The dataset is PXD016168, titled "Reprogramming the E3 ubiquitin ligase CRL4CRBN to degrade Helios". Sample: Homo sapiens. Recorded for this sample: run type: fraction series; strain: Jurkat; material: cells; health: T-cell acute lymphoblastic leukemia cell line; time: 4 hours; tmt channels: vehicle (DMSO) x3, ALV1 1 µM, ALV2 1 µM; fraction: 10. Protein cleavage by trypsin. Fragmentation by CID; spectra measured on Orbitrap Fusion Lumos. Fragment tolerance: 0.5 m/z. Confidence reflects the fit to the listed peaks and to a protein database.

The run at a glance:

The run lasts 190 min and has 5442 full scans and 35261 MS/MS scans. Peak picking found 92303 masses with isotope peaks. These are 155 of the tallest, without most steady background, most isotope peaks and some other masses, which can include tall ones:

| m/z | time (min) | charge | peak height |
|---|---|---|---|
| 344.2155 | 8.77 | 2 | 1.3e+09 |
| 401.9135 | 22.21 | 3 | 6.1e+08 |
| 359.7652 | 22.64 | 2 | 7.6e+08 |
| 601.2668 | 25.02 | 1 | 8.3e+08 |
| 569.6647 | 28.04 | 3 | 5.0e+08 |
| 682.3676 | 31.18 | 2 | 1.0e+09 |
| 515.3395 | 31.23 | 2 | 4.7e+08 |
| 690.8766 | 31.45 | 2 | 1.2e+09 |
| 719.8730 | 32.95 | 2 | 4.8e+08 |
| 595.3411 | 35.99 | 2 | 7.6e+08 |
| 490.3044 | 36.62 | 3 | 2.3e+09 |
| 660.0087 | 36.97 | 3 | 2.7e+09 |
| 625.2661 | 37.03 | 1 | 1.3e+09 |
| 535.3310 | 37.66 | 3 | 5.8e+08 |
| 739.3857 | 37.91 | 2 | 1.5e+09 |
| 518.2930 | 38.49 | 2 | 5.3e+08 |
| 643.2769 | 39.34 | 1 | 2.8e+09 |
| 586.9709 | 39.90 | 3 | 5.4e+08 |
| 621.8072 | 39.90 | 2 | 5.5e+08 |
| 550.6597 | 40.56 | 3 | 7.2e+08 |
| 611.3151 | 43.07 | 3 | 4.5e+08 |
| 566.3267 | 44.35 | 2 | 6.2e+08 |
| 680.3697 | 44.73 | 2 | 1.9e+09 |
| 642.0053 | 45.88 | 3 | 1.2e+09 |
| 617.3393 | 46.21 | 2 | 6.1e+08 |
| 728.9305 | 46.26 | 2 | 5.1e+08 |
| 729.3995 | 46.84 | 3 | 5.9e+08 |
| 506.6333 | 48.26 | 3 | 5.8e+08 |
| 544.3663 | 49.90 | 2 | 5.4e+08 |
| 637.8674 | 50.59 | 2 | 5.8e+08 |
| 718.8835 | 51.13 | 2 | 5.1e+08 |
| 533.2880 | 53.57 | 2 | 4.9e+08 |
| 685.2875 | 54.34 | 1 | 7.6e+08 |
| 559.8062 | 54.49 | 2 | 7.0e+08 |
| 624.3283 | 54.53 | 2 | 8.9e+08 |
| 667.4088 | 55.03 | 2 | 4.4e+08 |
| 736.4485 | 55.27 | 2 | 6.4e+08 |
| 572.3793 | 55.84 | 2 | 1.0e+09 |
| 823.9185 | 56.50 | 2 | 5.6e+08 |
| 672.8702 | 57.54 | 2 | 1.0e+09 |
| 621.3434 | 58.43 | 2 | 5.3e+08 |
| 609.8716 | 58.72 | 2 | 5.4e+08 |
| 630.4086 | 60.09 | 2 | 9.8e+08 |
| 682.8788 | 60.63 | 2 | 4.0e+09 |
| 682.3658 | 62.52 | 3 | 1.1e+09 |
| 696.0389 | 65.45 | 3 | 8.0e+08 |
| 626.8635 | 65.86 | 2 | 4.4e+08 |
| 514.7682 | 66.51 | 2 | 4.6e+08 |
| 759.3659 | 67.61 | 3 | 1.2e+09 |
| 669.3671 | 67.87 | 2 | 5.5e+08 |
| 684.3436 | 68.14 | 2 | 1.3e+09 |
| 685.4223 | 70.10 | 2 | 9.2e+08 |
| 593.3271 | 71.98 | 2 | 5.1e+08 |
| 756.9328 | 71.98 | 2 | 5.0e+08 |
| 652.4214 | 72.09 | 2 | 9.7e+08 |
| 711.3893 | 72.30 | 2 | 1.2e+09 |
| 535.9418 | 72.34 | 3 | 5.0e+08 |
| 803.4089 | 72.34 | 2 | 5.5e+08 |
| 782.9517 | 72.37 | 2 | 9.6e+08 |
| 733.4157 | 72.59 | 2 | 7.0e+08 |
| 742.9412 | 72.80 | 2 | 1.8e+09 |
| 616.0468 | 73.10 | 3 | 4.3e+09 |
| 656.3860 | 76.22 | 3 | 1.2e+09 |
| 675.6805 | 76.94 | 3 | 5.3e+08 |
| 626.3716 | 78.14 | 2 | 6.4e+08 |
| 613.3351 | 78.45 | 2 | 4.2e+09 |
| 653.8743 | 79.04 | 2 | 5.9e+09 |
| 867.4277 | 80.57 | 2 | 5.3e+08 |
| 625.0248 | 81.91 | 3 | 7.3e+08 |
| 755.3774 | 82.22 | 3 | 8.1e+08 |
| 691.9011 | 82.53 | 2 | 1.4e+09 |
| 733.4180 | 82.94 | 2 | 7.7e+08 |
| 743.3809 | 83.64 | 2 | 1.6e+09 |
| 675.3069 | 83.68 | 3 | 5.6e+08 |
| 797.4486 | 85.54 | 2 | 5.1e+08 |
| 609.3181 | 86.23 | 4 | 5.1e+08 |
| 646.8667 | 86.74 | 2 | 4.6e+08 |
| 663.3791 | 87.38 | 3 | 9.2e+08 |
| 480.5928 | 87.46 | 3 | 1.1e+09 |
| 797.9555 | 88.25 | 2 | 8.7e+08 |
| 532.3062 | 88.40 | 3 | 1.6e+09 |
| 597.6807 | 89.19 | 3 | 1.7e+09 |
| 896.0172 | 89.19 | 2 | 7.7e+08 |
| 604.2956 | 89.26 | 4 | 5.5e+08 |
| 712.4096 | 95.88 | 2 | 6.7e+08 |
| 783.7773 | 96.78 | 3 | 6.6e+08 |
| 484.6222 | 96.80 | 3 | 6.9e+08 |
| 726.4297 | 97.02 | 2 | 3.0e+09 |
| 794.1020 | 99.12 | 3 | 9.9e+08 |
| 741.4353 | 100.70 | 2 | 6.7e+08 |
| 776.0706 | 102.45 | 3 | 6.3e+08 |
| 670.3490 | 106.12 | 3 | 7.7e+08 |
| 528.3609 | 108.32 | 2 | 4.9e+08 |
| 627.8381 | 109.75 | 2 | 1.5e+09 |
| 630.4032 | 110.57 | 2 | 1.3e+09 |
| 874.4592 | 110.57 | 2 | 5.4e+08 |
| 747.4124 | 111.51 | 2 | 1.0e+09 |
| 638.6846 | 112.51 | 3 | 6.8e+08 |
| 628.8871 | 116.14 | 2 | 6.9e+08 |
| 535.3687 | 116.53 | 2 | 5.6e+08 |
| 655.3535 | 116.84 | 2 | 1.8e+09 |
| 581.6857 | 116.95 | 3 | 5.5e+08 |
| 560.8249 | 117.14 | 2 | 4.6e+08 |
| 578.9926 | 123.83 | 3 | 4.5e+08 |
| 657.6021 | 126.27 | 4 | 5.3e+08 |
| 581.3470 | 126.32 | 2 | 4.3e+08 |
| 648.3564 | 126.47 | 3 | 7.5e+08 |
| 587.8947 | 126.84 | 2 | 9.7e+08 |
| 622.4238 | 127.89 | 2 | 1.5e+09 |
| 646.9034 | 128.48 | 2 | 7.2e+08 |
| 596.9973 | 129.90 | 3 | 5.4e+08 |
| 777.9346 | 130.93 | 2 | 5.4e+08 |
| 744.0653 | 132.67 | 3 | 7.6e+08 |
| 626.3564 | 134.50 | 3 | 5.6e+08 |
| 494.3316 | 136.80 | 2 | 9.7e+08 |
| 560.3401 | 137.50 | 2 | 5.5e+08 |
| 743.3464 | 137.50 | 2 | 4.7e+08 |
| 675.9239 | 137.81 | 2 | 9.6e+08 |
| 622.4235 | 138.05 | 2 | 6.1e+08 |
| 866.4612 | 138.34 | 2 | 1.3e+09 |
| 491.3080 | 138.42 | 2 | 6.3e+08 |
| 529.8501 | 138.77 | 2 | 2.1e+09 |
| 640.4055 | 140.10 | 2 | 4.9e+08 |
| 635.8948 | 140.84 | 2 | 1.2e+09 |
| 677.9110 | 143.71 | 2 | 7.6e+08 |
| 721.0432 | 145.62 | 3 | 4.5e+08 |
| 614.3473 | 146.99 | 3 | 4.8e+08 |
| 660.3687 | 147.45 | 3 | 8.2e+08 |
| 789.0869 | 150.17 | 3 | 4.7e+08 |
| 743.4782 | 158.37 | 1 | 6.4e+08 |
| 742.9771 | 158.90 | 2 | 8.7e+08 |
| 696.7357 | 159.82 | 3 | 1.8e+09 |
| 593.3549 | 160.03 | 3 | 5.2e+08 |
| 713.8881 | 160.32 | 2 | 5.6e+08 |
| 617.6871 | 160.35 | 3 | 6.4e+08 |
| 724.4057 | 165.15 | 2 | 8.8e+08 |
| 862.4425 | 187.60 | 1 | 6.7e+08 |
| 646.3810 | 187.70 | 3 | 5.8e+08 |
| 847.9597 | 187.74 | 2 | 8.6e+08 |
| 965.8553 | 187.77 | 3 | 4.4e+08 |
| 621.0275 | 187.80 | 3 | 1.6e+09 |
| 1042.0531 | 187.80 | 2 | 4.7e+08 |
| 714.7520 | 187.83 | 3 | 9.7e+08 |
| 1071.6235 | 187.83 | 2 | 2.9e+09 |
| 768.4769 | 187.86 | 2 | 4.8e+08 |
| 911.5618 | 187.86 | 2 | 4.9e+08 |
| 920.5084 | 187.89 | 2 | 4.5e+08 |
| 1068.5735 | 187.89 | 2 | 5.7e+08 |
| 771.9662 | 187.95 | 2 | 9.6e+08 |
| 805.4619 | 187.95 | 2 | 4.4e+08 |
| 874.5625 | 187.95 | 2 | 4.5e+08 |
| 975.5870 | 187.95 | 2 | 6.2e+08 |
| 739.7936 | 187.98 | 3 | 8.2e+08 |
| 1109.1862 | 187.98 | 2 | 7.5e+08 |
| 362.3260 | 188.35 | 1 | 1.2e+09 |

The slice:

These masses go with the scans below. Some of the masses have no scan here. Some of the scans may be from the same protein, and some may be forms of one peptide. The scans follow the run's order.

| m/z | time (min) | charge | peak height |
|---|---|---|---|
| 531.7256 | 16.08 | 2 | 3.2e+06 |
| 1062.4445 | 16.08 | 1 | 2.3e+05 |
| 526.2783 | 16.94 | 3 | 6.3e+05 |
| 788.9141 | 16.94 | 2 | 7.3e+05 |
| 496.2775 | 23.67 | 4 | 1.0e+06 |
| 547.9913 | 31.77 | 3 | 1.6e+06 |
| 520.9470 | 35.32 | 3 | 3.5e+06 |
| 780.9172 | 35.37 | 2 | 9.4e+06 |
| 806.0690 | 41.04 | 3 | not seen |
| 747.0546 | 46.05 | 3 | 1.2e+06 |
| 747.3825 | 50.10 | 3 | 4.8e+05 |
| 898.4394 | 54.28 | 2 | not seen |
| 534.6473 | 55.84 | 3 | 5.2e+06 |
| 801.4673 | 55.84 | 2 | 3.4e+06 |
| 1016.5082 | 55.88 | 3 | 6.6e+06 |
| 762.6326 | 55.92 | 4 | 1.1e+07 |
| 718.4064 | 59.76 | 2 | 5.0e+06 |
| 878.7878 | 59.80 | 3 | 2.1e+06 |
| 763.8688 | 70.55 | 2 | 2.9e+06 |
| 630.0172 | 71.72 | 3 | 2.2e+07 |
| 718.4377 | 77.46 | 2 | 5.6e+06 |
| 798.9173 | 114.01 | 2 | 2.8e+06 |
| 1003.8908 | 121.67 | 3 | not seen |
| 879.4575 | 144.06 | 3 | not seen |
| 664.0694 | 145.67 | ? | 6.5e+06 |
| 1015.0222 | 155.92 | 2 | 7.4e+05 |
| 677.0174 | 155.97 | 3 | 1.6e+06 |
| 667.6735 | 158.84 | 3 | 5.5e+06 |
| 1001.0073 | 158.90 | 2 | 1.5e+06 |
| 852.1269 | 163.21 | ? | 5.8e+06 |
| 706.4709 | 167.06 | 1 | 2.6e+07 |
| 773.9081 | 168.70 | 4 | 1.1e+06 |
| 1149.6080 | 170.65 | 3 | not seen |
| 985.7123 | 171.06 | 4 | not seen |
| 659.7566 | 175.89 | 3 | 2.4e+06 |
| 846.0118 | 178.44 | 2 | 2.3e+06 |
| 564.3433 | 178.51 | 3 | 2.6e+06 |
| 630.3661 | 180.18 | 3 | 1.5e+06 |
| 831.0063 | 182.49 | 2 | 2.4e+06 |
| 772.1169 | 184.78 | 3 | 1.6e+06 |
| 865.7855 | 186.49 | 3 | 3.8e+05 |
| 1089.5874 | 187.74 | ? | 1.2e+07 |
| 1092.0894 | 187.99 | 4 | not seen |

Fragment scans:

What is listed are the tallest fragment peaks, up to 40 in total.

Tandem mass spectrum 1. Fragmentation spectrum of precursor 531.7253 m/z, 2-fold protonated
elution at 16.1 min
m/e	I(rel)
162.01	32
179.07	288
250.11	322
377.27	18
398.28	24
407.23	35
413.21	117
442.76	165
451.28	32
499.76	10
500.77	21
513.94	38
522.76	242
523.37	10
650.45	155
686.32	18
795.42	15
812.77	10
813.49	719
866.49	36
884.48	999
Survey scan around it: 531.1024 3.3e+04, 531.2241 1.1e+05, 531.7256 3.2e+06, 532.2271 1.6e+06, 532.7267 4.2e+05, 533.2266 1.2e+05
Peak annotations: 179.07: y1, 250.11: y2, 413.21: y3, 686.32: y6, 377.27: b1, 650.45: b4, 813.49: b5, 884.48: b6, 162.01: y1-17, 795.42: b5-18, 866.49: b6-18, 522.76: precursor-18(2+)
Peptide: [TMT6plex]-M[Oxidation]DGTYAC[Carbamidomethyl]
Match probability: 0.99
Runners-up: none close
Source protein: Filamin-B (FLNB, O75369)

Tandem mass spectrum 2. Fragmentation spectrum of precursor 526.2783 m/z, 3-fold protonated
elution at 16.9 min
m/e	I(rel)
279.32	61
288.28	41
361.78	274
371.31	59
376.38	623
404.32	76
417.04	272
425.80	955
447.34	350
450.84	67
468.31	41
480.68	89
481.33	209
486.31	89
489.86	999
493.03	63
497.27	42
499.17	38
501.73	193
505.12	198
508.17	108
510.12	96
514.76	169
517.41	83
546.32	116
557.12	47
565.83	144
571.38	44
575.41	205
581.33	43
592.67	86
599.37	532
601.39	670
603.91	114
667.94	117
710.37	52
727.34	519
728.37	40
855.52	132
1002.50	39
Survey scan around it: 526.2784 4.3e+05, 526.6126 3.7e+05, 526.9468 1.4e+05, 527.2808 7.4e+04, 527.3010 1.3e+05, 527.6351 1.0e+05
Peak annotations: 376.38: y1, 447.34: y2, 575.41: y3, 288.28: y3(2+), 361.78: y4(2+), 425.80: y5(2+), 489.86: y6(2+), 546.32: y7(2+), 603.91: y8(2+), 667.94: y9(2+), 371.31: b3, 486.31: b4, 599.37: b5, 727.34: b6, 855.52: b7, 1002.50: b8, 501.73: b8(2+), 565.83: b9(2+), 601.39: b10(2+), 468.31: b4-18, 581.33: b5-18, 710.37: b6-17, 493.03: b8-18(2+), 728.37: b6 isotope
Peptide: LEQDLQQM[Oxidation]QAK[TMT6plex]
Match probability: 0.99
Runners-up: none close
Source protein: Nucleoprotein TPR (TPR, P12270)

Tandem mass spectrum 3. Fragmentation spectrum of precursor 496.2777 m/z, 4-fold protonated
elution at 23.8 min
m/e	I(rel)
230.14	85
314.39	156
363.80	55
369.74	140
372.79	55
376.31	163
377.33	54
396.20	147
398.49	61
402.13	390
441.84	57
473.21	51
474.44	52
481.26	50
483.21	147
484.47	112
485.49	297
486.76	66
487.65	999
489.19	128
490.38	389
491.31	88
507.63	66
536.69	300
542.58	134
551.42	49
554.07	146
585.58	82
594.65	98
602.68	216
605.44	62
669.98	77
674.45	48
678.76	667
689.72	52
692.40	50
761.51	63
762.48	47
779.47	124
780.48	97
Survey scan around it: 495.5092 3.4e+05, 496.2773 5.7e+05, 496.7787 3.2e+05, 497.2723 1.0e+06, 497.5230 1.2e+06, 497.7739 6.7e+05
Peak annotations: 376.31: y1, 490.38: y2, 314.39: y3(2+), 398.49: y5(2+), 441.84: y6(2+), 485.49: y7(2+), 554.07: y8(2+), 369.74: y8(3+), 602.68: y9(2+), 402.13: y9(3+), 689.72: y11(2+), 605.44: b3, 692.40: b4, 779.47: b5, 507.63: b7(2+), 594.65: b9(2+), 678.76: b11(2+), 536.69: b13(3+), 474.44: b2-18, 674.45: b4-18, 761.51: b5-18, 585.58: b9-18(2+), 377.33: y1 isotope, 491.31: y2 isotope
Peptide: [TMT6plex]-VYISSPHSSPAHNK[TMT6plex]
Match probability: 0.99
Runners-up: none close
Source protein: WD repeat-containing protein 11 (WDR11, Q9BZH6)

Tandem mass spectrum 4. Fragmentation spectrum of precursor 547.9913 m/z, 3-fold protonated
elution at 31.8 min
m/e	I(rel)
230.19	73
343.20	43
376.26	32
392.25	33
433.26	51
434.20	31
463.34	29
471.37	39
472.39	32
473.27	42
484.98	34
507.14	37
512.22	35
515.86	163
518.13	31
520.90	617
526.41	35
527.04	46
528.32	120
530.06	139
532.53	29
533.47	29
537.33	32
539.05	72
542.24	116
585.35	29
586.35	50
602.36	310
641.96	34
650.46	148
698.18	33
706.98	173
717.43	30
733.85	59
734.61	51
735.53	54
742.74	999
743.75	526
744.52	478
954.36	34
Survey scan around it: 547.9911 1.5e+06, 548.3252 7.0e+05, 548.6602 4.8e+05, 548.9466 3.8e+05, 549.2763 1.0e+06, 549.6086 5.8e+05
Peak annotations: 641.96: y11(2+), 742.74: b6, 542.24: precursor-18(3+), 743.75: b6 isotope
Peptide: VEMLRLSLARNLAR
Match probability: 0.90
Runners-up: none close
Source protein: Nuclear pore complex protein Nup85 (NUP85, Q9BW27)

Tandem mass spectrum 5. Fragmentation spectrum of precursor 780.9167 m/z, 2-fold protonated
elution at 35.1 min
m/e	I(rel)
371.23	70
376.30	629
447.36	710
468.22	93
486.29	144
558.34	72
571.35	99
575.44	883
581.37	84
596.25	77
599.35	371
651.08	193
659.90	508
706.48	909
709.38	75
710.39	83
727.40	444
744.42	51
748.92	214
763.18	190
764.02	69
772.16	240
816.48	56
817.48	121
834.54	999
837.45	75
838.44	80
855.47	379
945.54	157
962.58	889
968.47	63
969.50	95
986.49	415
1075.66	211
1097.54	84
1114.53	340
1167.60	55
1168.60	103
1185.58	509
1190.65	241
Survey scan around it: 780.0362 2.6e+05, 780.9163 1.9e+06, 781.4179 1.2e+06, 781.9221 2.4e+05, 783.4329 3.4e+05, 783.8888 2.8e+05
Against scan 2, the neutral mass is about 15.99 Da lighter. Recurring here: that scan's b3, b4, b5, b6, b7, y1, y2 and y3. Moved by the same mass, divided by the ion's charge: scan 2's b8 to 986.49, y9(2+) to 659.90.
Peak annotations: 376.30: y1, 447.36: y2, 575.44: y3, 706.48: y4, 834.54: y5, 962.58: y6, 1075.66: y7, 1190.65: y8, 659.90: y9(2+), 371.23: b3, 486.29: b4, 599.35: b5, 727.40: b6, 855.47: b7, 986.49: b8, 1114.53: b9, 1185.58: b10, 558.34: y3-17, 816.48: y5-18, 817.48: y5-17, 945.54: y6-17, 651.08: y9-18(2+), 468.22: b4-18, 581.37: b5-18, 709.38: b6-18, 710.39: b6-17, 837.45: b7-18, 838.44: b7-17, 968.47: b8-18, 969.50: b8-17, 1097.54: b9-17, 1167.60: b10-18, 1168.60: b10-17, 571.35: a5, 772.16: precursor-18(2+)
Peptide: LEQDLQQMQAK[TMT6plex]
Match probability: 0.99
Runners-up: none close
Source protein: Nucleoprotein TPR (TPR, P12270)

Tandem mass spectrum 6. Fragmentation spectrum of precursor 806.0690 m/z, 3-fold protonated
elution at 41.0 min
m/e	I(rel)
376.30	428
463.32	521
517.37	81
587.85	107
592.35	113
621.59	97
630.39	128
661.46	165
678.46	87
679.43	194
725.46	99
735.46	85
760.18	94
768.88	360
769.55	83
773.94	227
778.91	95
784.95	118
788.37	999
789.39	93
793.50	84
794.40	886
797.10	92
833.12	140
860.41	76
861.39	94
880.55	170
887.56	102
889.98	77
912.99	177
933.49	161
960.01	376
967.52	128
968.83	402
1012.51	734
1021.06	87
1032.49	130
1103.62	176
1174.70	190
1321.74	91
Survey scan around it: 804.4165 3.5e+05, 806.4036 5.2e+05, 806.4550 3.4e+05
Peak annotations: 376.30: y1, 463.32: y2, 592.35: y3, 679.43: y4, 793.50: y5, 880.55: y6, 967.52: y7, 517.37: b3, 630.39: b4, 1032.49: b8, 1103.62: b9, 1174.70: b10, 587.85: b10(2+), 1321.74: b11, 725.46: b12(2+), 768.88: b13(2+), 912.99: b16(2+), 1021.06: b18(2+), 760.18: b13-18(2+), 860.41: b15-18(2+), 661.46: b11(2+) or y4-18
Peptide: [TMT6plex]-STVLTN[Deamidated]GEAAM[Oxidation]QSSNSESK[TMT6plex]
Match probability: 0.95
Runners-up: none close
Source protein: ATP-dependent RNA helicase DDX18 (DDX18, Q9NVP1)

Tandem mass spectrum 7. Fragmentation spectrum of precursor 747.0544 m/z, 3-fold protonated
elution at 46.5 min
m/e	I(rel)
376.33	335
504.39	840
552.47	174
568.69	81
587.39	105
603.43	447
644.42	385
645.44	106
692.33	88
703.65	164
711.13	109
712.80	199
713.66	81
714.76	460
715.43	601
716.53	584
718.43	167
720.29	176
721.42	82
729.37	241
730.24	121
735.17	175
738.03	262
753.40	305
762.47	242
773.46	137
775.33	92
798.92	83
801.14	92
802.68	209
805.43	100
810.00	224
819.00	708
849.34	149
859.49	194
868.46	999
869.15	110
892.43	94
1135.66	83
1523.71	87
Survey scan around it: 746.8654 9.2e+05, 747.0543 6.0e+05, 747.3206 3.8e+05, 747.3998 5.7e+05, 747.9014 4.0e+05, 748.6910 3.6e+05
Peak annotations: 376.33: y1, 504.39: y2, 603.43: y3, 716.53: y4, 718.43: b5, 805.43: b6, 892.43: b7, 712.80: b13(2+), 1523.71: b14, 762.47: b14(2+), 819.00: b15(2+), 868.46: b16(2+), 753.40: b14-18(2+), 810.00: b15-18(2+), 859.49: b16-18(2+)
Peptide: [TMT6plex]-NGSTESSSGDGDTVLVQK[TMT6plex]
Match probability: 0.90
Runners-up: none close
Source protein: Zinc finger protein 142 (ZNF142, P52746)

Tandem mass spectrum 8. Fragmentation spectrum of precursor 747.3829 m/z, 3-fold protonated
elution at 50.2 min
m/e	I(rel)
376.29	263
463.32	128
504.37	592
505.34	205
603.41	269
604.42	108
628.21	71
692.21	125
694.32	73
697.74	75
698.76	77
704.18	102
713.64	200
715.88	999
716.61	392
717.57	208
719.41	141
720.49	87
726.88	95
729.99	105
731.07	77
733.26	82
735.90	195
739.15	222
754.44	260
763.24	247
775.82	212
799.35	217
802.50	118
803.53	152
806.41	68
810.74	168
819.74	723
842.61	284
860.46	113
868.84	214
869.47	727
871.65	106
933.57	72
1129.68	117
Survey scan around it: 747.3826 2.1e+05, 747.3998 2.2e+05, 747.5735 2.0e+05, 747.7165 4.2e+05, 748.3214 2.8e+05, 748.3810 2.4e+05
Against scan 7, this peptide measures about 0.99 Da heavier. The peaks in common include that scan's b16(2+), y1, y2, y3 and y4.
Peak annotations: 376.29: y1, 504.37: y2, 603.41: y3, 716.61: y4, 719.41: b5, 806.41: b6, 713.64: b13(2+), 763.24: b14(2+), 819.74: b15(2+), 868.84: b16(2+), 505.34: y2 isotope, 604.42: y3 isotope, 717.57: y4 isotope
Peptide: [TMT6plex]-N[Deamidated]GSTESSSGDGDTVLVQK[TMT6plex]
Match probability: 0.85
Runners-up: another sequence or form (prob. 0.15)
Source protein: Zinc finger protein 142 (ZNF142, P52746)

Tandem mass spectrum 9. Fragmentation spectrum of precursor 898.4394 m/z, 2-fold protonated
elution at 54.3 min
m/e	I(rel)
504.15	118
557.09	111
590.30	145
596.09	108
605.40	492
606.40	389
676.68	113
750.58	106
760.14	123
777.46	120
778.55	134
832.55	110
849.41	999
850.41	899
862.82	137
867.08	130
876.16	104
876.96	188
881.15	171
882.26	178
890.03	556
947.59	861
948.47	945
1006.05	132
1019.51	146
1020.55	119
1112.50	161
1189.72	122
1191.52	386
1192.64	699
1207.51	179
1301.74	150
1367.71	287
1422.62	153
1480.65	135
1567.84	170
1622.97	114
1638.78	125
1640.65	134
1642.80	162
Peak annotations: 504.15: y4, 605.40: y5, 777.46: y7, 947.59: y9, 590.30: b3, 849.41: b6, 1019.51: b8, 1191.52: b10, 1020.55: b8 isotope
Peptide: [TMT6plex]-SLC[Carbamidomethyl]SGDGLGDTEISR
Match probability: 0.90
Runners-up: none close
Source protein: HAUS augmin-like complex subunit 5 (HAUS5, O94927)

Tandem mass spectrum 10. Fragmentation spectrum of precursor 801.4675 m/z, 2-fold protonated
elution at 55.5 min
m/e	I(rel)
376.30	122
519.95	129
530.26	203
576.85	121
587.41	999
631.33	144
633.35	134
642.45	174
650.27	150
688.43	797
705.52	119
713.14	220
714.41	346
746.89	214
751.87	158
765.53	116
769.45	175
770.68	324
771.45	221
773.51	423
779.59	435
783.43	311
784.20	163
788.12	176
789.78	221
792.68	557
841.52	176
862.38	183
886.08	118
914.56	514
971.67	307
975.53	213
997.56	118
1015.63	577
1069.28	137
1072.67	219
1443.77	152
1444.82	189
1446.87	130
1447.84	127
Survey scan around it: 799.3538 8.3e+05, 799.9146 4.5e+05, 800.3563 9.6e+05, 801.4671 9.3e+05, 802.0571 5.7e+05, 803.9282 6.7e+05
Peak annotations: 376.30: y1, 587.41: y3, 971.67: y7, 1072.67: y8, 530.26: b3, 631.33: b4, 1015.63: b8, 783.43: b6-18, 997.56: b8-18, 688.43: y4 or b5, 914.56: y6 or b7, 792.68: precursor-18(2+)
Peptide: [TMT6plex]-GNETGLITPNK[TMT6plex]
Match probability: 0.99
Runners-up: none close
Source protein: Breast cancer type 1 susceptibility protein (BRCA1, P38398)

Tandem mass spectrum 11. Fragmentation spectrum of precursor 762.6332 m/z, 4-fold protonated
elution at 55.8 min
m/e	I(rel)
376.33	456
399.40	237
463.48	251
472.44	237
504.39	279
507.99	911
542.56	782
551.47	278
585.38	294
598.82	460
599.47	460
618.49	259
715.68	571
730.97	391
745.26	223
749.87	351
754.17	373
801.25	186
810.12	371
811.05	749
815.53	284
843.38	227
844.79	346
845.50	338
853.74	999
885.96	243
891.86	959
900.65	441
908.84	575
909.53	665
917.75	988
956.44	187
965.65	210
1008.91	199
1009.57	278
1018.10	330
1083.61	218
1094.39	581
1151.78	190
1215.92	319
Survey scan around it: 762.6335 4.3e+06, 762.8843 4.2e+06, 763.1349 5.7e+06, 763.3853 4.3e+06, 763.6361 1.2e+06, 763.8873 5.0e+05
Peak annotations: 376.33: y1, 504.39: y2, 618.49: y3, 810.12: y11(2+), 853.74: y12(2+), 917.75: y13(2+), 585.38: b3, 815.53: b5, 472.44: b6(2+), 551.47: b8(2+), 715.68: b11(2+), 956.44: b15(2+), 1094.39: b17(2+), 1215.92: b19(2+), 843.38: y5-18, 1083.61: b8-18, 745.26: y17(3+) or y10(2+)
Peptide: [TMT6plex]-NLQTEQASLQSENTHFENENQK[TMT6plex]
Match probability: 0.99
Runners-up: none close
Source protein: Melanoma inhibitory activity protein 2 (MIA2, Q96PC5)

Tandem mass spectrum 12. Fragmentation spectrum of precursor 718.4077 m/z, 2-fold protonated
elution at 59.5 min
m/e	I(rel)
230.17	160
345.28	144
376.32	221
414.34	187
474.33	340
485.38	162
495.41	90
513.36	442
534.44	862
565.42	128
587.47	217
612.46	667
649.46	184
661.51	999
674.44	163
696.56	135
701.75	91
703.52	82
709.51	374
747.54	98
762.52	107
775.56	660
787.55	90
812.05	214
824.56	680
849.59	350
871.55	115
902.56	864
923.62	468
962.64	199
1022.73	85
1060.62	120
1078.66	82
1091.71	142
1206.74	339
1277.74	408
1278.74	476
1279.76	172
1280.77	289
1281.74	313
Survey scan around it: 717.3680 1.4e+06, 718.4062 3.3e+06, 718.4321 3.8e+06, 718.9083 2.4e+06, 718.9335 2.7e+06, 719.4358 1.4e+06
Peak annotations: 376.32: y1, 534.44: y3, 649.46: y4, 762.52: y5, 849.59: y6, 962.64: y7, 1091.71: y8, 345.28: b1, 474.33: b2, 587.47: b3, 674.44: b4, 787.55: b5, 902.56: b6, 1060.62: b8, 709.51: precursor-18(2+)
Peptide: [TMT6plex]-DEISLDSAK[TMT6plex]
Match probability: 0.99
Runners-up: none close
Source protein: Breast cancer type 1 susceptibility protein (BRCA1, P38398)

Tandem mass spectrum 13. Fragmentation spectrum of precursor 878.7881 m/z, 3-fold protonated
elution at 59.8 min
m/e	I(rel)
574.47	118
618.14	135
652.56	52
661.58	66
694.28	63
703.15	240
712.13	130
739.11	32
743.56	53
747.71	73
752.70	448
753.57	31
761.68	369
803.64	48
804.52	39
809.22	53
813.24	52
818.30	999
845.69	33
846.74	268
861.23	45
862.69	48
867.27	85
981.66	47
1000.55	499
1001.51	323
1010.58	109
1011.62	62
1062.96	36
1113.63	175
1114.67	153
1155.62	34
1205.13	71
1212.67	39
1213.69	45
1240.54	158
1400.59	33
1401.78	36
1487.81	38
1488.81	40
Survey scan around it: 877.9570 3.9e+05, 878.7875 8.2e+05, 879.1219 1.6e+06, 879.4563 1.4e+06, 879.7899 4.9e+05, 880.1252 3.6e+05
Peak annotations: 1000.55: y10, 1113.63: y11, 1212.67: y12, 1400.59: y14, 1487.81: y15, 813.24: y16(2+), 862.69: y17(2+), 743.56: b5, 1010.58: b8, 574.47: b9(2+), 618.14: b10(2+), 661.58: b11(2+), 712.13: b12(2+), 761.68: b13(2+), 818.30: b14(2+), 1240.54: b23(2+), 703.15: b12-18(2+), 752.70: b13-18(2+), 1001.51: y10 isotope, 1011.62: b8 isotope, 1114.67: y11 isotope, 1488.81: y15 isotope
Peptide: [TMT6plex]-SNQPSPAVHSSTVIPTGAYGQVAH
Match probability: 0.90
Runners-up: none close
Source protein: Protein TANC2 (TANC2, Q9HCD6)

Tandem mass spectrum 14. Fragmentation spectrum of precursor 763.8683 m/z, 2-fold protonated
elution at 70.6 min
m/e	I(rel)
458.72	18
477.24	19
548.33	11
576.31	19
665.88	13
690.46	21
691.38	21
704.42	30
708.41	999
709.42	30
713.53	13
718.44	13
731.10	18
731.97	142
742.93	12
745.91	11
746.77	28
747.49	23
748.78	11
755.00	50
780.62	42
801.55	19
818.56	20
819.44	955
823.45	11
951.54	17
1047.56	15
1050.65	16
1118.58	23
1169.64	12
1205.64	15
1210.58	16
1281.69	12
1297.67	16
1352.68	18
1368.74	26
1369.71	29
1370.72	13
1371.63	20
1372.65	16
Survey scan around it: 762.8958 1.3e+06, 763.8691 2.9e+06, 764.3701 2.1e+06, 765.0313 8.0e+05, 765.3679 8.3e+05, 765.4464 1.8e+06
Peak annotations: 708.41: y6, 704.42: b4, 819.44: b5, 1047.56: b7, 1118.58: b8, 1205.64: b9, 1352.68: b10, 690.46: y6-18, 755.00: precursor-18(2+), 709.42: y6 isotope
Peptide: [TMT6plex]-SC[Carbamidomethyl]VQDPMASFR
Match probability: 0.99
Runners-up: none close
Source protein: Protein TANC2 (TANC2, Q9HCD6)

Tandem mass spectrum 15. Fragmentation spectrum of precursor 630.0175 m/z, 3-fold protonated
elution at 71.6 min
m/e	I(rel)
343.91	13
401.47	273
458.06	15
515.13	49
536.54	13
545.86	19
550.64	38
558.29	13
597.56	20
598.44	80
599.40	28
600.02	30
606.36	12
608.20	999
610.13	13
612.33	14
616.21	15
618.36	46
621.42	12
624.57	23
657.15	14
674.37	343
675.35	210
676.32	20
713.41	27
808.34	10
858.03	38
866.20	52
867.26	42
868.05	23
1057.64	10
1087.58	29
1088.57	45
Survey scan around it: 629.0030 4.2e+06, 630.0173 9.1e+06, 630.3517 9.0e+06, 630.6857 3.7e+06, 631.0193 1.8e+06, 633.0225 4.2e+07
Peak annotations: 674.37: y5, 1087.58: y9, 401.47: b3(2+), 515.13: b5(2+), 550.64: b6(2+), 608.20: b7(2+)
Peptide: [TMT6plex]-K[TMT6plex]VDLNADPLC[Carbamidomethyl]ER
Match probability: 0.99
Runners-up: none close
Source protein: Breast cancer type 1 susceptibility protein (BRCA1, P38398)

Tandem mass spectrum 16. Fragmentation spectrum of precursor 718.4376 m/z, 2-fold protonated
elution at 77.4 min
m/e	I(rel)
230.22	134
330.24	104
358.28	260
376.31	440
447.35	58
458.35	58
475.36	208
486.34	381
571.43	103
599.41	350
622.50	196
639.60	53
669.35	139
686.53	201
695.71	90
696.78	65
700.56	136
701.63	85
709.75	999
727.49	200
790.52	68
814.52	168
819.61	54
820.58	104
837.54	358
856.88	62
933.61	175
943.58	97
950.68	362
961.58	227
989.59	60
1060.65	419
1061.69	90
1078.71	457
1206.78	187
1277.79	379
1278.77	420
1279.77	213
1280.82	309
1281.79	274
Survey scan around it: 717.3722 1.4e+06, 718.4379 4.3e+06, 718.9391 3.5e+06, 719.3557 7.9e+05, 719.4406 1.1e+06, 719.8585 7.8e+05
Peak annotations: 376.31: y1, 475.36: y2, 622.50: y3, 837.54: y5, 950.68: y6, 1078.71: y7, 358.28: b1, 486.34: b2, 599.41: b3, 727.49: b4, 814.52: b5, 961.58: b6, 1060.65: b7, 819.61: y5-18, 820.58: y5-17, 943.58: b6-18, 330.24: a1, 571.43: a3, 933.61: y6-17 or a6, 709.75: precursor-18(2+)
Peptide: [TMT6plex]-QQLQSFVK[TMT6plex]
Match probability: 0.99
Runners-up: none close
Source protein: Arf-GAP with coiled-coil, ANK repeat and PH domain-containing protein 3 (ACAP3, Q96P50)

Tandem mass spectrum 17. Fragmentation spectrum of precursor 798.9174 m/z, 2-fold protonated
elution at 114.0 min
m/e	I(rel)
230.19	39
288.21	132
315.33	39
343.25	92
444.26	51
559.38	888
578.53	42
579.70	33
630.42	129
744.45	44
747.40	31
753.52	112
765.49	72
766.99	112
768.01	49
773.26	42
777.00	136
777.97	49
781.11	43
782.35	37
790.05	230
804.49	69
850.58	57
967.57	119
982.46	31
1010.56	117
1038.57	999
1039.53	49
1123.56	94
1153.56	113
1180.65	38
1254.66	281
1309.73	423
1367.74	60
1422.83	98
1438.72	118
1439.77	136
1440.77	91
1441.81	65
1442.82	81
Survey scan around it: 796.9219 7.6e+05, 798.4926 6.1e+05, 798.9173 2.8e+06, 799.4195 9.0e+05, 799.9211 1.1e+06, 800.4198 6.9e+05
Peak annotations: 288.21: y2, 747.40: y6, 804.49: y7, 967.57: y8, 1038.57: y9, 1153.56: y10, 1254.66: y11, 343.25: b1, 444.26: b2, 559.38: b3, 630.42: b4, 850.58: b6, 1010.56: b7, 1123.56: b8, 1180.65: b9, 1309.73: b10, 1422.83: b11, 315.33: a1, 765.49: a5, 982.46: a7, 790.05: precursor-18(2+), 1039.53: y9 isotope
Peptide: [TMT6plex]-LTDAYGC[Carbamidomethyl]LGELR
Match probability: 0.99
Runners-up: none close
Source protein: Synaptojanin-2 (SYNJ2, O15056)

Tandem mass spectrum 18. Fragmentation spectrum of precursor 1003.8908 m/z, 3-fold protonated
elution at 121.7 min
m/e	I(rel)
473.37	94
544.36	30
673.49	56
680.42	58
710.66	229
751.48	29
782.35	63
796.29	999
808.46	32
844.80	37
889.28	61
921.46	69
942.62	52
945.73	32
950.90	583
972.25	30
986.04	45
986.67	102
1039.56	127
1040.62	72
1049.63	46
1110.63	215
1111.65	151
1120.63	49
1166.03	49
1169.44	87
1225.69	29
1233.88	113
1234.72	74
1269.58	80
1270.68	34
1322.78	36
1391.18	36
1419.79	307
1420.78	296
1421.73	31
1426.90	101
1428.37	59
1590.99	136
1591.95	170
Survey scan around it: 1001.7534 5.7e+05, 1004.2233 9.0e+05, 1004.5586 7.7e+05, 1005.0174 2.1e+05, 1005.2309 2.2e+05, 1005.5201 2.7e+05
Peak annotations: 473.37: y2, 544.36: y3, 673.49: y4, 942.62: y7, 1039.56: y8, 1110.63: y9, 1225.69: y10, 1322.78: y11, 1419.79: y12, 710.66: y12(2+), 889.28: y13(2+), 945.73: y14(2+), 680.42: b4, 751.48: b5, 808.46: b6, 921.46: b7, 1049.63: b8, 1120.63: b9, 1590.99: b11, 796.29: b11(2+), 844.80: b12(2+), 950.90: b14(2+), 986.04: b15(2+), 1169.44: b19(2+), 1233.88: b20(2+), 972.25: y15-18(2+), 1040.62: y8 isotope, 1420.78: y12 isotope
Peptide: [TMT6plex]-SAYEAGIQALK[TMT6plex]PPDAPGPDEAPK[TMT6plex]
Match probability: 0.99
Runners-up: none close
Source protein: Neurabin-2 (PPP1R9B, Q96SB3)

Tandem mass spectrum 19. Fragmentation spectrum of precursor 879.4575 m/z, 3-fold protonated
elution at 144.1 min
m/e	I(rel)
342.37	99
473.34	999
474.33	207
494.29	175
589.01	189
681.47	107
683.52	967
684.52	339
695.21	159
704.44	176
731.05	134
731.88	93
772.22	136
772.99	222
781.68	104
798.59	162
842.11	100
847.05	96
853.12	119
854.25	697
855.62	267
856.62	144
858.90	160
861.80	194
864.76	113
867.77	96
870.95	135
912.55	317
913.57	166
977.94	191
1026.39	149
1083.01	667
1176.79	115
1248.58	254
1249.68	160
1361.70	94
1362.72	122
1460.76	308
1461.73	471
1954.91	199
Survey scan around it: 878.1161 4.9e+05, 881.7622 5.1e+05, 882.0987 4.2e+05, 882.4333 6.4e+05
Peak annotations: 473.34: y2, 683.52: y4, 342.37: y4(2+), 798.59: y5, 855.62: y6, 912.55: y7, 1176.79: y9, 589.01: y9(2+), 695.21: y11(2+), 1248.58: b11, 1361.70: b12, 681.47: b12(2+), 1460.76: b13, 731.05: b13(2+), 781.68: b14(2+), 977.94: b18(2+), 1026.39: b19(2+), 1083.01: b20(2+), 854.25: b15-18(2+), 474.33: y2 isotope, 684.52: y4 isotope, 856.62: y6 isotope, 913.57: y7 isotope, 1249.68: b11 isotope
Peptide: YTPTQQGNMQVLVTYGGDPIPK[TMT6plex]
Match probability: 0.90
Runners-up: none close
Source protein: Filamin-B (FLNB, O75369)

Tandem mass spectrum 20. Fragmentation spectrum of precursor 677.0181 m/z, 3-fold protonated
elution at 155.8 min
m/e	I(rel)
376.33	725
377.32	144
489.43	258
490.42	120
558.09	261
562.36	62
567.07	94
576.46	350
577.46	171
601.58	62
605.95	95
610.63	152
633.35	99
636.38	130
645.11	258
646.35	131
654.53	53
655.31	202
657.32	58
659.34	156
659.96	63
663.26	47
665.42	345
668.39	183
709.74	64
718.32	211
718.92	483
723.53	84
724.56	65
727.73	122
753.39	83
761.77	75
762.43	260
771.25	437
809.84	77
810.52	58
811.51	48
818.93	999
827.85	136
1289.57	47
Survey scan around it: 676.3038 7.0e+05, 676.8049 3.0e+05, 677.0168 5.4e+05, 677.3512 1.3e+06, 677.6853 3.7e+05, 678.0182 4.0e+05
Peak annotations: 376.33: y1, 489.43: y2, 576.46: y3, 723.53: y4, 810.52: y5, 1289.57: y10, 753.39: y12(2+), 567.07: b8(2+), 610.63: b9(2+), 727.73: b11(2+), 771.25: b12(2+), 827.85: b13(2+), 636.38: y10-18(2+), 558.09: b8-18(2+), 601.58: b9-18(2+), 718.32: b11-18(2+), 761.77: b12-18(2+), 645.11: b10-18(2+) or y10(2+), 377.32: y1 isotope, 577.46: y3 isotope
Peptide: [TMT6plex]-MYTDGSTFSSFSLK[TMT6plex]
Match probability: 0.99
Runners-up: none close
Source protein: Intermembrane lipid transfer protein VPS13A (VPS13A, Q96RL7)

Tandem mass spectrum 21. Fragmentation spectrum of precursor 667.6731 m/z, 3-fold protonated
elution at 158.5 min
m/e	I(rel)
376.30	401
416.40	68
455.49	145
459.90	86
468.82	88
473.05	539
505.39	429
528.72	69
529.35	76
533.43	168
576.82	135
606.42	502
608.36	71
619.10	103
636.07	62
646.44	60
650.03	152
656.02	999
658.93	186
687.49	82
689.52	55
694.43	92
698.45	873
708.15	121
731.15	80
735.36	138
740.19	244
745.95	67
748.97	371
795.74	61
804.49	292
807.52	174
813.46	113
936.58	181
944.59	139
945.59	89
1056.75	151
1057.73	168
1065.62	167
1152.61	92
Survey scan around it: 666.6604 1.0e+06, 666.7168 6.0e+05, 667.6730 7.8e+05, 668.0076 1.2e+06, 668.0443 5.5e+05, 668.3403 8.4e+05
Peak annotations: 376.30: y1, 505.39: y2, 606.42: y3, 735.36: y4, 468.82: y6(2+), 694.43: b3, 807.52: b4, 1152.61: b7, 576.82: b7(2+), 698.45: b9(2+), 748.97: b10(2+), 813.46: b11(2+), 529.35: b2-18, 689.52: b9-18(2+), 740.19: b10-18(2+), 804.49: b11-18(2+), 533.43: y7(2+) or b6(2+), 936.58: y6 or b5, 1065.62: y7 or b6
Peptide: [TMT6plex]-MWFLEESNETEK[TMT6plex]
Match probability: 0.99
Runners-up: none close
Source protein: Intermembrane lipid transfer protein VPS13A (VPS13A, Q96RL7)

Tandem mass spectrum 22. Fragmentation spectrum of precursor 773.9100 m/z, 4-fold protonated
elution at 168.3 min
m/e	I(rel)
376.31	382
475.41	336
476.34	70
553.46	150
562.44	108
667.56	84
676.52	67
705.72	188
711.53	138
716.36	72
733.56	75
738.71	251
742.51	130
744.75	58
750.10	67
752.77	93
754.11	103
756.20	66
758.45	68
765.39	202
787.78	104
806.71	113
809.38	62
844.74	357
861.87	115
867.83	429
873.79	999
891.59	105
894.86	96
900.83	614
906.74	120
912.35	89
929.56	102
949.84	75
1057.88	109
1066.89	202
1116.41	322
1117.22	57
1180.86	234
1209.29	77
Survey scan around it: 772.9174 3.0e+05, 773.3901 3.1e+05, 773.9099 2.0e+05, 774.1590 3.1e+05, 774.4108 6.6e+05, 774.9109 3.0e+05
Peak annotations: 376.31: y1, 475.41: y2, 562.44: y3, 676.52: y4, 733.56: y5, 738.71: y11(2+), 912.35: y22(3+), 742.51: b4, 553.46: b7(2+), 667.56: b9(2+), 809.38: b12(2+), 1066.89: b16(2+), 711.53: b16(3+), 1116.41: b17(2+), 744.75: b17(3+), 1180.86: b18(2+), 1209.29: b19(2+), 806.71: b19(3+), 844.74: b20(3+), 873.79: b21(3+), 716.36: y5-17, 787.78: b18(3+) or y12(2+), 476.34: y2 isotope
Peptide: [TMT6plex]-EHFVFTDIDGQVYHLTVEGNSVK[TMT6plex]
Match probability: 0.99
Runners-up: none close
Source protein: WD repeat-containing protein 11 (WDR11, Q9BZH6)

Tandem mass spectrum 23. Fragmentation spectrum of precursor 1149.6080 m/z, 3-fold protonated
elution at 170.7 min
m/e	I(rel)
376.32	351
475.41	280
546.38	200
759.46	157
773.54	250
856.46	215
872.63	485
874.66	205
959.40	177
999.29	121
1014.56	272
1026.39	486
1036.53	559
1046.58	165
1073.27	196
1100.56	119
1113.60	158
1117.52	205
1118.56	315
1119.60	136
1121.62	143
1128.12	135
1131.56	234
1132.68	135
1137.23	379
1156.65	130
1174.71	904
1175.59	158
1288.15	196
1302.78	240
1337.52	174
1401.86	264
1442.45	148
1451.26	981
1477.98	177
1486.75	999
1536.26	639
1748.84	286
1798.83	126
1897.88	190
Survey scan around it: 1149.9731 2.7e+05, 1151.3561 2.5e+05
Peak annotations: 376.32: y1, 475.41: y2, 546.38: y3, 773.54: y5, 874.66: y6, 1118.56: y8, 1302.78: y10, 1401.86: y11, 1137.23: y19(2+), 1288.15: y22(2+), 759.46: b5, 872.63: b6, 1046.58: b8, 1174.71: b9, 1748.84: b14, 1073.27: b18(2+), 1337.52: b23(2+), 1451.26: b25(2+), 1486.75: b26(2+), 1536.26: b27(2+), 1100.56: y8-18, 1128.12: y19-18(2+), 1156.65: b9-18, 1014.56: b17-18(2+), 1442.45: b25-18(2+), 1477.98: b26-18(2+), 1119.60: y8 isotope, 1175.59: b9 isotope
Peptide: [TMT6plex]-NISQSISSQPM[Oxidation]ESNPSIVLADETNLAVK[TMT6plex]
Match probability: 0.99
Runners-up: none close
Source protein: Protein NPAT (NPAT, Q14207)

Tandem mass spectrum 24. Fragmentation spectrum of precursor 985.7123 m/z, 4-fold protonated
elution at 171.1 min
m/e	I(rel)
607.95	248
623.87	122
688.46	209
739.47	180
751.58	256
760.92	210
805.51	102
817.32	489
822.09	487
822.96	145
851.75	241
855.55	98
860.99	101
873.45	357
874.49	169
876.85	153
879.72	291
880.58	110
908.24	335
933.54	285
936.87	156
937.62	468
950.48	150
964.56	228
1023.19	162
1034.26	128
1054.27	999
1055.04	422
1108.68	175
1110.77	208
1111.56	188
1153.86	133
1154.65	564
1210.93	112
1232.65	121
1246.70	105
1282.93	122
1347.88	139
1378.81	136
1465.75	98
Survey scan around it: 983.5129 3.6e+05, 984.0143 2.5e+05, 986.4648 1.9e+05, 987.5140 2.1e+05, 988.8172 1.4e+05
Peak annotations: 607.95: y11(2+), 822.09: y15(2+), 879.72: y16(2+), 936.87: y17(2+), 1054.27: y19(2+), 1110.77: y20(2+), 1153.86: y21(2+), 1210.93: y22(2+), 1282.93: y24(2+), 1023.19: y28(3+), 873.45: b6, 1246.70: b9, 1034.26: b17(2+), 855.55: y24(3+) or b6-18, 874.49: b6 isotope
Peptide: [TMT6plex]-QDLEGTPYLESGISLFSDDPESDPSEDRAPESAR with an M+1 precursor
Match probability: 0.90
Runners-up: none close
Source protein: Breast cancer type 1 susceptibility protein (BRCA1, P38398)

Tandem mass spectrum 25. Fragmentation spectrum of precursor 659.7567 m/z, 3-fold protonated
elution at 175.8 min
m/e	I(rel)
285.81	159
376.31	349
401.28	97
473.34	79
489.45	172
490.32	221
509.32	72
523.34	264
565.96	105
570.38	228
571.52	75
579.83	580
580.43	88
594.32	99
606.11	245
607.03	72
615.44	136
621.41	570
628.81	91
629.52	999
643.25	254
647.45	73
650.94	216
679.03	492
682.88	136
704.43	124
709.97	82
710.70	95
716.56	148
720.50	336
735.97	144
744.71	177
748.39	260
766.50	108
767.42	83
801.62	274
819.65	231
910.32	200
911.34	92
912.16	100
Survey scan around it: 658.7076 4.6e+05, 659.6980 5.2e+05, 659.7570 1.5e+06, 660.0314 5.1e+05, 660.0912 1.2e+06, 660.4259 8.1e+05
Peak annotations: 376.31: y1, 490.32: y2, 621.41: y3, 720.50: y4, 819.65: y5, 801.62: b3, 523.34: b5(2+), 579.83: b6(2+), 629.52: b7(2+), 679.03: b8(2+), 744.71: b9(2+), 473.34: y2-17
Peptide: [TMT6plex]-TK[TMT6plex]LPFIVVMNK[TMT6plex]
Match probability: 0.99
Runners-up: none close
Source protein: GPN-loop GTPase 1 (GPN1, Q9HCN4)

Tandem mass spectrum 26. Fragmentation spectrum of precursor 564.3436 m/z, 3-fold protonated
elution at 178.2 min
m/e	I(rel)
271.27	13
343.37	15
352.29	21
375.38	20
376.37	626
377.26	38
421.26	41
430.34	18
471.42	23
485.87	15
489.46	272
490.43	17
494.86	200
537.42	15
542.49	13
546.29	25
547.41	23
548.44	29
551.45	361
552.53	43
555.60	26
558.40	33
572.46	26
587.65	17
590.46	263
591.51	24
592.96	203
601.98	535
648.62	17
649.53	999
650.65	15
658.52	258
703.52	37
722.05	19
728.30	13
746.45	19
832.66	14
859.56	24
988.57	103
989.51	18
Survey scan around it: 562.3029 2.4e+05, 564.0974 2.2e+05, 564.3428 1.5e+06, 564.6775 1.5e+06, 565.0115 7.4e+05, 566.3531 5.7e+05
Peak annotations: 376.37: y1, 489.46: y2, 590.46: y3, 703.52: y4, 352.29: y4(2+), 548.44: b3, 746.45: b5, 859.56: b6, 988.57: b7, 494.86: b7(2+), 551.45: b8(2+), 601.98: b9(2+), 658.52: b10(2+), 471.42: y2-18, 421.26: b6-18(2+), 592.96: b9-18(2+), 649.53: b10-18(2+), 558.40: precursor-18(3+), 377.26: y1 isotope, 490.43: y2 isotope, 591.51: y3 isotope, 989.51: b7 isotope
Peptide: [TMT6plex]-GNFPTLEITLK[TMT6plex]
Match probability: 0.99
Runners-up: none close
Source protein: Terminal nucleotidyltransferase 5C (TENT5C, Q5VWP2)

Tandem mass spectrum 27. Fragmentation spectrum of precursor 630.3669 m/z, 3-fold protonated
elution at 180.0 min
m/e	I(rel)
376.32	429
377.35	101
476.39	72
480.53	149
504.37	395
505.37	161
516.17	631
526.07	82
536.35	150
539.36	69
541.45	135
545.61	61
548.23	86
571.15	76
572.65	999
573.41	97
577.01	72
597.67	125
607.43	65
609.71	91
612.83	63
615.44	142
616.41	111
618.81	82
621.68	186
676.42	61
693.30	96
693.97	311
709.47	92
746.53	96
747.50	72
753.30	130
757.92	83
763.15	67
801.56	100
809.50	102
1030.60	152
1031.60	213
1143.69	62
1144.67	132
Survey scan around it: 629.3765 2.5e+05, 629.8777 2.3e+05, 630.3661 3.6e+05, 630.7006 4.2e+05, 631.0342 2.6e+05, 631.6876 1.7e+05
Peak annotations: 376.32: y1, 504.37: y2, 746.53: y4, 480.53: b7(2+), 1030.60: b8, 516.17: b8(2+), 1143.69: b9, 572.65: b9(2+), 693.30: b11(2+), 615.44: y3-18, 377.35: y1 isotope, 505.37: y2 isotope
Peptide: [TMT6plex]-IMLGDEAALLEQK[TMT6plex]
Match probability: 0.90
Runners-up: none close
Source protein: Nuclear pore complex protein Nup85 (NUP85, Q9BW27)

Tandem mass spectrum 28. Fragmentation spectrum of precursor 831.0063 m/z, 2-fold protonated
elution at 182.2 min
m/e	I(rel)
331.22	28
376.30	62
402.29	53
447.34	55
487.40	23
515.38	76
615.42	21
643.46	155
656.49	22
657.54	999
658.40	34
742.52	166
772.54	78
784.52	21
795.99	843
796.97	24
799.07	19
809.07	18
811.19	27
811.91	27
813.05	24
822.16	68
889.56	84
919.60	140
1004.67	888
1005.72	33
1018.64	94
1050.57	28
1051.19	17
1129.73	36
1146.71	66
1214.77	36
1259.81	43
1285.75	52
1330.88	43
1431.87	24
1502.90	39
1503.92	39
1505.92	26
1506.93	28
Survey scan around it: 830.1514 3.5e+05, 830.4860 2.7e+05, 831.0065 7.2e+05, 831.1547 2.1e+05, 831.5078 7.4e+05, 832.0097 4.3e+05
Peak annotations: 376.30: y1, 447.34: y2, 657.54: y4, 772.54: y5, 919.60: y6, 1018.64: y7, 1146.71: y8, 1259.81: y9, 1330.88: y10, 331.22: b1, 402.29: b2, 515.38: b3, 643.46: b4, 742.52: b5, 889.56: b6, 1004.67: b7, 1214.77: b9, 1285.75: b10, 1129.73: y8-17, 487.40: a3, 615.42: a4, 822.16: precursor-18(2+), 658.40: y4 isotope, 1005.72: b7 isotope
Peptide: [TMT6plex]-TALQVFDPLAK[TMT6plex]
Match probability: 0.99
Runners-up: none close
Source protein: Synaptojanin-2 (SYNJ2, O15056)

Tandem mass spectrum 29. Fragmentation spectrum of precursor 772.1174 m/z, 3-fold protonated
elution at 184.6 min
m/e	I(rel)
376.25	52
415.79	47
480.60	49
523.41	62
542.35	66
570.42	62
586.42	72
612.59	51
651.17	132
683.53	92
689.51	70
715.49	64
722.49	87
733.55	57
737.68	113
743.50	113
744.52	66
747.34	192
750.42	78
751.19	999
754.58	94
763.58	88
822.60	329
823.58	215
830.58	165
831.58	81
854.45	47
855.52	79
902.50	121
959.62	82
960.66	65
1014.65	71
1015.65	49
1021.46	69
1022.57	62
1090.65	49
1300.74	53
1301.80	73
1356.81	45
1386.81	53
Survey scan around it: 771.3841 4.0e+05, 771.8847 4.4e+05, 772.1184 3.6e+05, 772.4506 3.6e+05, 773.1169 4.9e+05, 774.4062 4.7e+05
Peak annotations: 612.59: y5, 822.60: y7, 959.62: y8, 480.60: y8(2+), 1090.65: y9, 1300.74: y11, 651.17: y11(2+), 570.42: b3, 683.53: b4, 830.58: b5, 1014.65: b7, 747.34: b11(2+), 542.35: a3, 823.58: y7 isotope, 831.58: b5 isotope, 1015.65: b7 isotope
Peptide: [TMT6plex]-VIQLM[Oxidation]PSPIMHPLILNPR
Match probability: 0.99
Runners-up: none close
Source protein: Transcription factor ETV6 (ETV6, P41212)

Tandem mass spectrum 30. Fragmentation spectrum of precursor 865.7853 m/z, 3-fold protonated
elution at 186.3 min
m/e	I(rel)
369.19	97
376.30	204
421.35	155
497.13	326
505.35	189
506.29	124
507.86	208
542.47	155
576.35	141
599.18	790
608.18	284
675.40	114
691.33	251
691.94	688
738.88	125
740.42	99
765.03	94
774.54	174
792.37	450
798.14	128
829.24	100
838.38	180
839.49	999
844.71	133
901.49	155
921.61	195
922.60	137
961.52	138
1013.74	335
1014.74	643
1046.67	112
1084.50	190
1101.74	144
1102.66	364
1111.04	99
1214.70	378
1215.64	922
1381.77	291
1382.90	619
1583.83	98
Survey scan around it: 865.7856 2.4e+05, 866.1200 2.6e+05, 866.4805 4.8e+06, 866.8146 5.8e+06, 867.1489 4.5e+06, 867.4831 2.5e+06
Peak annotations: 376.30: y1, 505.35: y2, 675.40: y4, 921.61: y6, 497.13: y7(2+), 1381.77: y12, 691.33: y12(2+), 901.49: b7, 1214.70: b10, 838.38: b16(2+), 1111.04: b21(2+), 765.03: b14-18(2+), 829.24: b16-18(2+), 738.88: b13(2+) or y13-18(2+), 1101.74: b21-18(2+) or b9, 922.60: y6 isotope
Peptide: [TMT6plex]-DSEGLGISIIGM[Oxidation]GAGADMGLEK[TMT6plex]
Match probability: 0.85
Runners-up: another sequence or form (prob. 0.15)
Source protein: Neurabin-2 (PPP1R9B, Q96SB3)

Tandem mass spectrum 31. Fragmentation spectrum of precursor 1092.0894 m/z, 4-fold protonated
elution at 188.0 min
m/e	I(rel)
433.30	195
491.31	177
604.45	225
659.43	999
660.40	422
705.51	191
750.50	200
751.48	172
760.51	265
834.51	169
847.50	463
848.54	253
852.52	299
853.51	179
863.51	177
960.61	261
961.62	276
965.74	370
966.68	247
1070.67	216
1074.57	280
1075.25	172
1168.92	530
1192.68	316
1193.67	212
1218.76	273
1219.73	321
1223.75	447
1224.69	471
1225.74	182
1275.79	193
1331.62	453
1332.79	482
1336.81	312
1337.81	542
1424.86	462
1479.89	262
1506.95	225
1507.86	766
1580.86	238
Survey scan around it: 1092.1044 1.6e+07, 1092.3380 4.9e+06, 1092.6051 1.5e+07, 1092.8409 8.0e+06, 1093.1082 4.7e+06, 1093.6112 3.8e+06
Peak annotations: 750.50: y4, 863.51: y5, 1218.76: y21(2+), 1275.79: y22(2+), 1580.86: y28(2+), 1168.92: b19(2+)
Peptide: [TMT6plex]-MDVLQFLEGIPVDENAVHVLVDNNGQGLGQALVQFK[TMT6plex]
Match probability: 0.60
Runners-up: another sequence or form (prob. 0.40)
Source protein: RNA-binding protein 12 (RBM12, Q9NTZ6), if the peptide is right

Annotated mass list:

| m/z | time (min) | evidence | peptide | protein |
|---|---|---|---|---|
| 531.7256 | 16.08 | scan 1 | [TMT6plex]-M[Oxidation]DGTYAC[Carbamidomethyl] | FLNB |
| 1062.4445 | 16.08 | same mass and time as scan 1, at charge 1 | [TMT6plex]-M[Oxidation]DGTYAC[Carbamidomethyl] | FLNB |
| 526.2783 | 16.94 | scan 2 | LEQDLQQM[Oxidation]QAK[TMT6plex] | TPR |
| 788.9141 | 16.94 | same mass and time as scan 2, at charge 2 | LEQDLQQM[Oxidation]QAK[TMT6plex] | TPR |
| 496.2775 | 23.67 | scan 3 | [TMT6plex]-VYISSPHSSPAHNK[TMT6plex] | WDR11 |
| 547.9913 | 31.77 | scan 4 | VEMLRLSLARNLAR | NUP85 |
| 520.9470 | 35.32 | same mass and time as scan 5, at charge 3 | LEQDLQQMQAK[TMT6plex] | TPR |
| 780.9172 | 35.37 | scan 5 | LEQDLQQMQAK[TMT6plex] | TPR |
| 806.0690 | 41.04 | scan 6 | [TMT6plex]-STVLTN[Deamidated]GEAAM[Oxidation]QSSNSESK[TMT6plex] | DDX18 |
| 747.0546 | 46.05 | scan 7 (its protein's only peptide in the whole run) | [TMT6plex]-NGSTESSSGDGDTVLVQK[TMT6plex] | ZNF142 (rests on one peptide) |
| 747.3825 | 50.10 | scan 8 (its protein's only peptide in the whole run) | [TMT6plex]-N[Deamidated]GSTESSSGDGDTVLVQK[TMT6plex] | ZNF142 (rests on one peptide) |
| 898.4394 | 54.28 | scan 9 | [TMT6plex]-SLC[Carbamidomethyl]SGDGLGDTEISR | HAUS5 |
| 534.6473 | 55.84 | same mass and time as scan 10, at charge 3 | [TMT6plex]-GNETGLITPNK[TMT6plex] | BRCA1 |
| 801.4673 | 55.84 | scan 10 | [TMT6plex]-GNETGLITPNK[TMT6plex] | BRCA1 |
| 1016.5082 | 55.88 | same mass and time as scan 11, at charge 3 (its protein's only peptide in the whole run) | [TMT6plex]-NLQTEQASLQSENTHFENENQK[TMT6plex] | MIA2 (rests on one peptide) |
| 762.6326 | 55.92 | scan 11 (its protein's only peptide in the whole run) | [TMT6plex]-NLQTEQASLQSENTHFENENQK[TMT6plex] | MIA2 (rests on one peptide) |
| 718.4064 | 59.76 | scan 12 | [TMT6plex]-DEISLDSAK[TMT6plex] | BRCA1 |
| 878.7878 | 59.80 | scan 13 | [TMT6plex]-SNQPSPAVHSSTVIPTGAYGQVAH | TANC2 |
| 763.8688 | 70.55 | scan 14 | [TMT6plex]-SC[Carbamidomethyl]VQDPMASFR | TANC2 |
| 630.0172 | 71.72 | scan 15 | [TMT6plex]-K[TMT6plex]VDLNADPLC[Carbamidomethyl]ER | BRCA1 |
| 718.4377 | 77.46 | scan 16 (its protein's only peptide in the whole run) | [TMT6plex]-QQLQSFVK[TMT6plex] | ACAP3 (rests on one peptide) |
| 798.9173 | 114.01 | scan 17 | [TMT6plex]-LTDAYGC[Carbamidomethyl]LGELR | SYNJ2 |
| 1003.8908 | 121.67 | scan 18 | [TMT6plex]-SAYEAGIQALK[TMT6plex]PPDAPGPDEAPK[TMT6plex] | PPP1R9B |
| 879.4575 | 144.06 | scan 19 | YTPTQQGNMQVLVTYGGDPIPK[TMT6plex] | FLNB |
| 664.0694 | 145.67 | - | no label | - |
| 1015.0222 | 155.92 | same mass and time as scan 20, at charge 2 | [TMT6plex]-MYTDGSTFSSFSLK[TMT6plex] | VPS13A |
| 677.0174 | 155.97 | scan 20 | [TMT6plex]-MYTDGSTFSSFSLK[TMT6plex] | VPS13A |
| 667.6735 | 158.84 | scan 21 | [TMT6plex]-MWFLEESNETEK[TMT6plex] | VPS13A |
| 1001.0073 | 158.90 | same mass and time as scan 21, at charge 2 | [TMT6plex]-MWFLEESNETEK[TMT6plex] | VPS13A |
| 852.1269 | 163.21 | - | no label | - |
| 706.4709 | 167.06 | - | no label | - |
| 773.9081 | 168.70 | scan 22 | [TMT6plex]-EHFVFTDIDGQVYHLTVEGNSVK[TMT6plex] | WDR11 |
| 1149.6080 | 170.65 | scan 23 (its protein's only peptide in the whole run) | [TMT6plex]-NISQSISSQPM[Oxidation]ESNPSIVLADETNLAVK[TMT6plex] | NPAT (rests on one peptide) |
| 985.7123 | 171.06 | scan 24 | [TMT6plex]-QDLEGTPYLESGISLFSDDPESDPSEDRAPESAR with an M+1 precursor | BRCA1 |
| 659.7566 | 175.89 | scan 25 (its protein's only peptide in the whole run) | [TMT6plex]-TK[TMT6plex]LPFIVVMNK[TMT6plex] | GPN1 (rests on one peptide) |
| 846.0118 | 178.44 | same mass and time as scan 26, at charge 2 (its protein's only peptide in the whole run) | [TMT6plex]-GNFPTLEITLK[TMT6plex] | TENT5C (rests on one peptide) |
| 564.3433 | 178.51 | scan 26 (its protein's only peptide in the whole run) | [TMT6plex]-GNFPTLEITLK[TMT6plex] | TENT5C (rests on one peptide) |
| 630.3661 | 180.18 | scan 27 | [TMT6plex]-IMLGDEAALLEQK[TMT6plex] | NUP85 |
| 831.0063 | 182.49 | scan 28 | [TMT6plex]-TALQVFDPLAK[TMT6plex] | SYNJ2 |
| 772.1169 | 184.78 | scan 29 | [TMT6plex]-VIQLM[Oxidation]PSPIMHPLILNPR | ETV6 |
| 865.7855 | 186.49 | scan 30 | [TMT6plex]-DSEGLGISIIGM[Oxidation]GAGADMGLEK[TMT6plex] | PPP1R9B |
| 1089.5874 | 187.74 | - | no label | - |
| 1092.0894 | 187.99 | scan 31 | [TMT6plex]-MDVLQFLEGIPVDENAVHVLVDNNGQGLGQALVQFK[TMT6plex] (uncertain) | RBM12, if the peptide is right |

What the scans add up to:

- Scans 1 and 19: 2 peptides of Filamin-B (FLNB, O75369). These scans cover residues 700-706 and 910-931 of its 2602 residues.
- Scans 3 and 22: 2 peptides of WD repeat-containing protein 11 (WDR11, Q9BZH6). These scans cover residues 201-214 and 677-699 of its 1224 residues.
- Scans 4 and 27: 2 peptides of Nuclear pore complex protein Nup85 (NUP85, Q9BW27). These scans cover residues 286-298 and 632-645 of its 656 residues.
- Scans 10, 12, 15 and 24: 4 peptides of Breast cancer type 1 susceptibility protein (BRCA1, P38398). These scans cover residues 214-222, 339-350, 960-970 and 1556-1589 of its 1863 residues.
- Scans 13 and 14: 2 peptides of Protein TANC2 (TANC2, Q9HCD6). These scans cover residues 506-516 and 1615-1638 of its 1990 residues.
- Scans 17 and 28: 2 peptides of Synaptojanin-2 (SYNJ2, O15056). These scans cover residues 57-68 and 1485-1495 of its 1496 residues.
- Scans 18 and 30: 2 peptides of Neurabin-2 (PPP1R9B, Q96SB3). These scans cover residues 21-43 and 502-523 of its 817 residues.
- Scans 20 and 21: 2 peptides of Intermembrane lipid transfer protein VPS13A (VPS13A, Q96RL7). These scans cover residues 1441-1454 and 1697-1708 of its 3174 residues.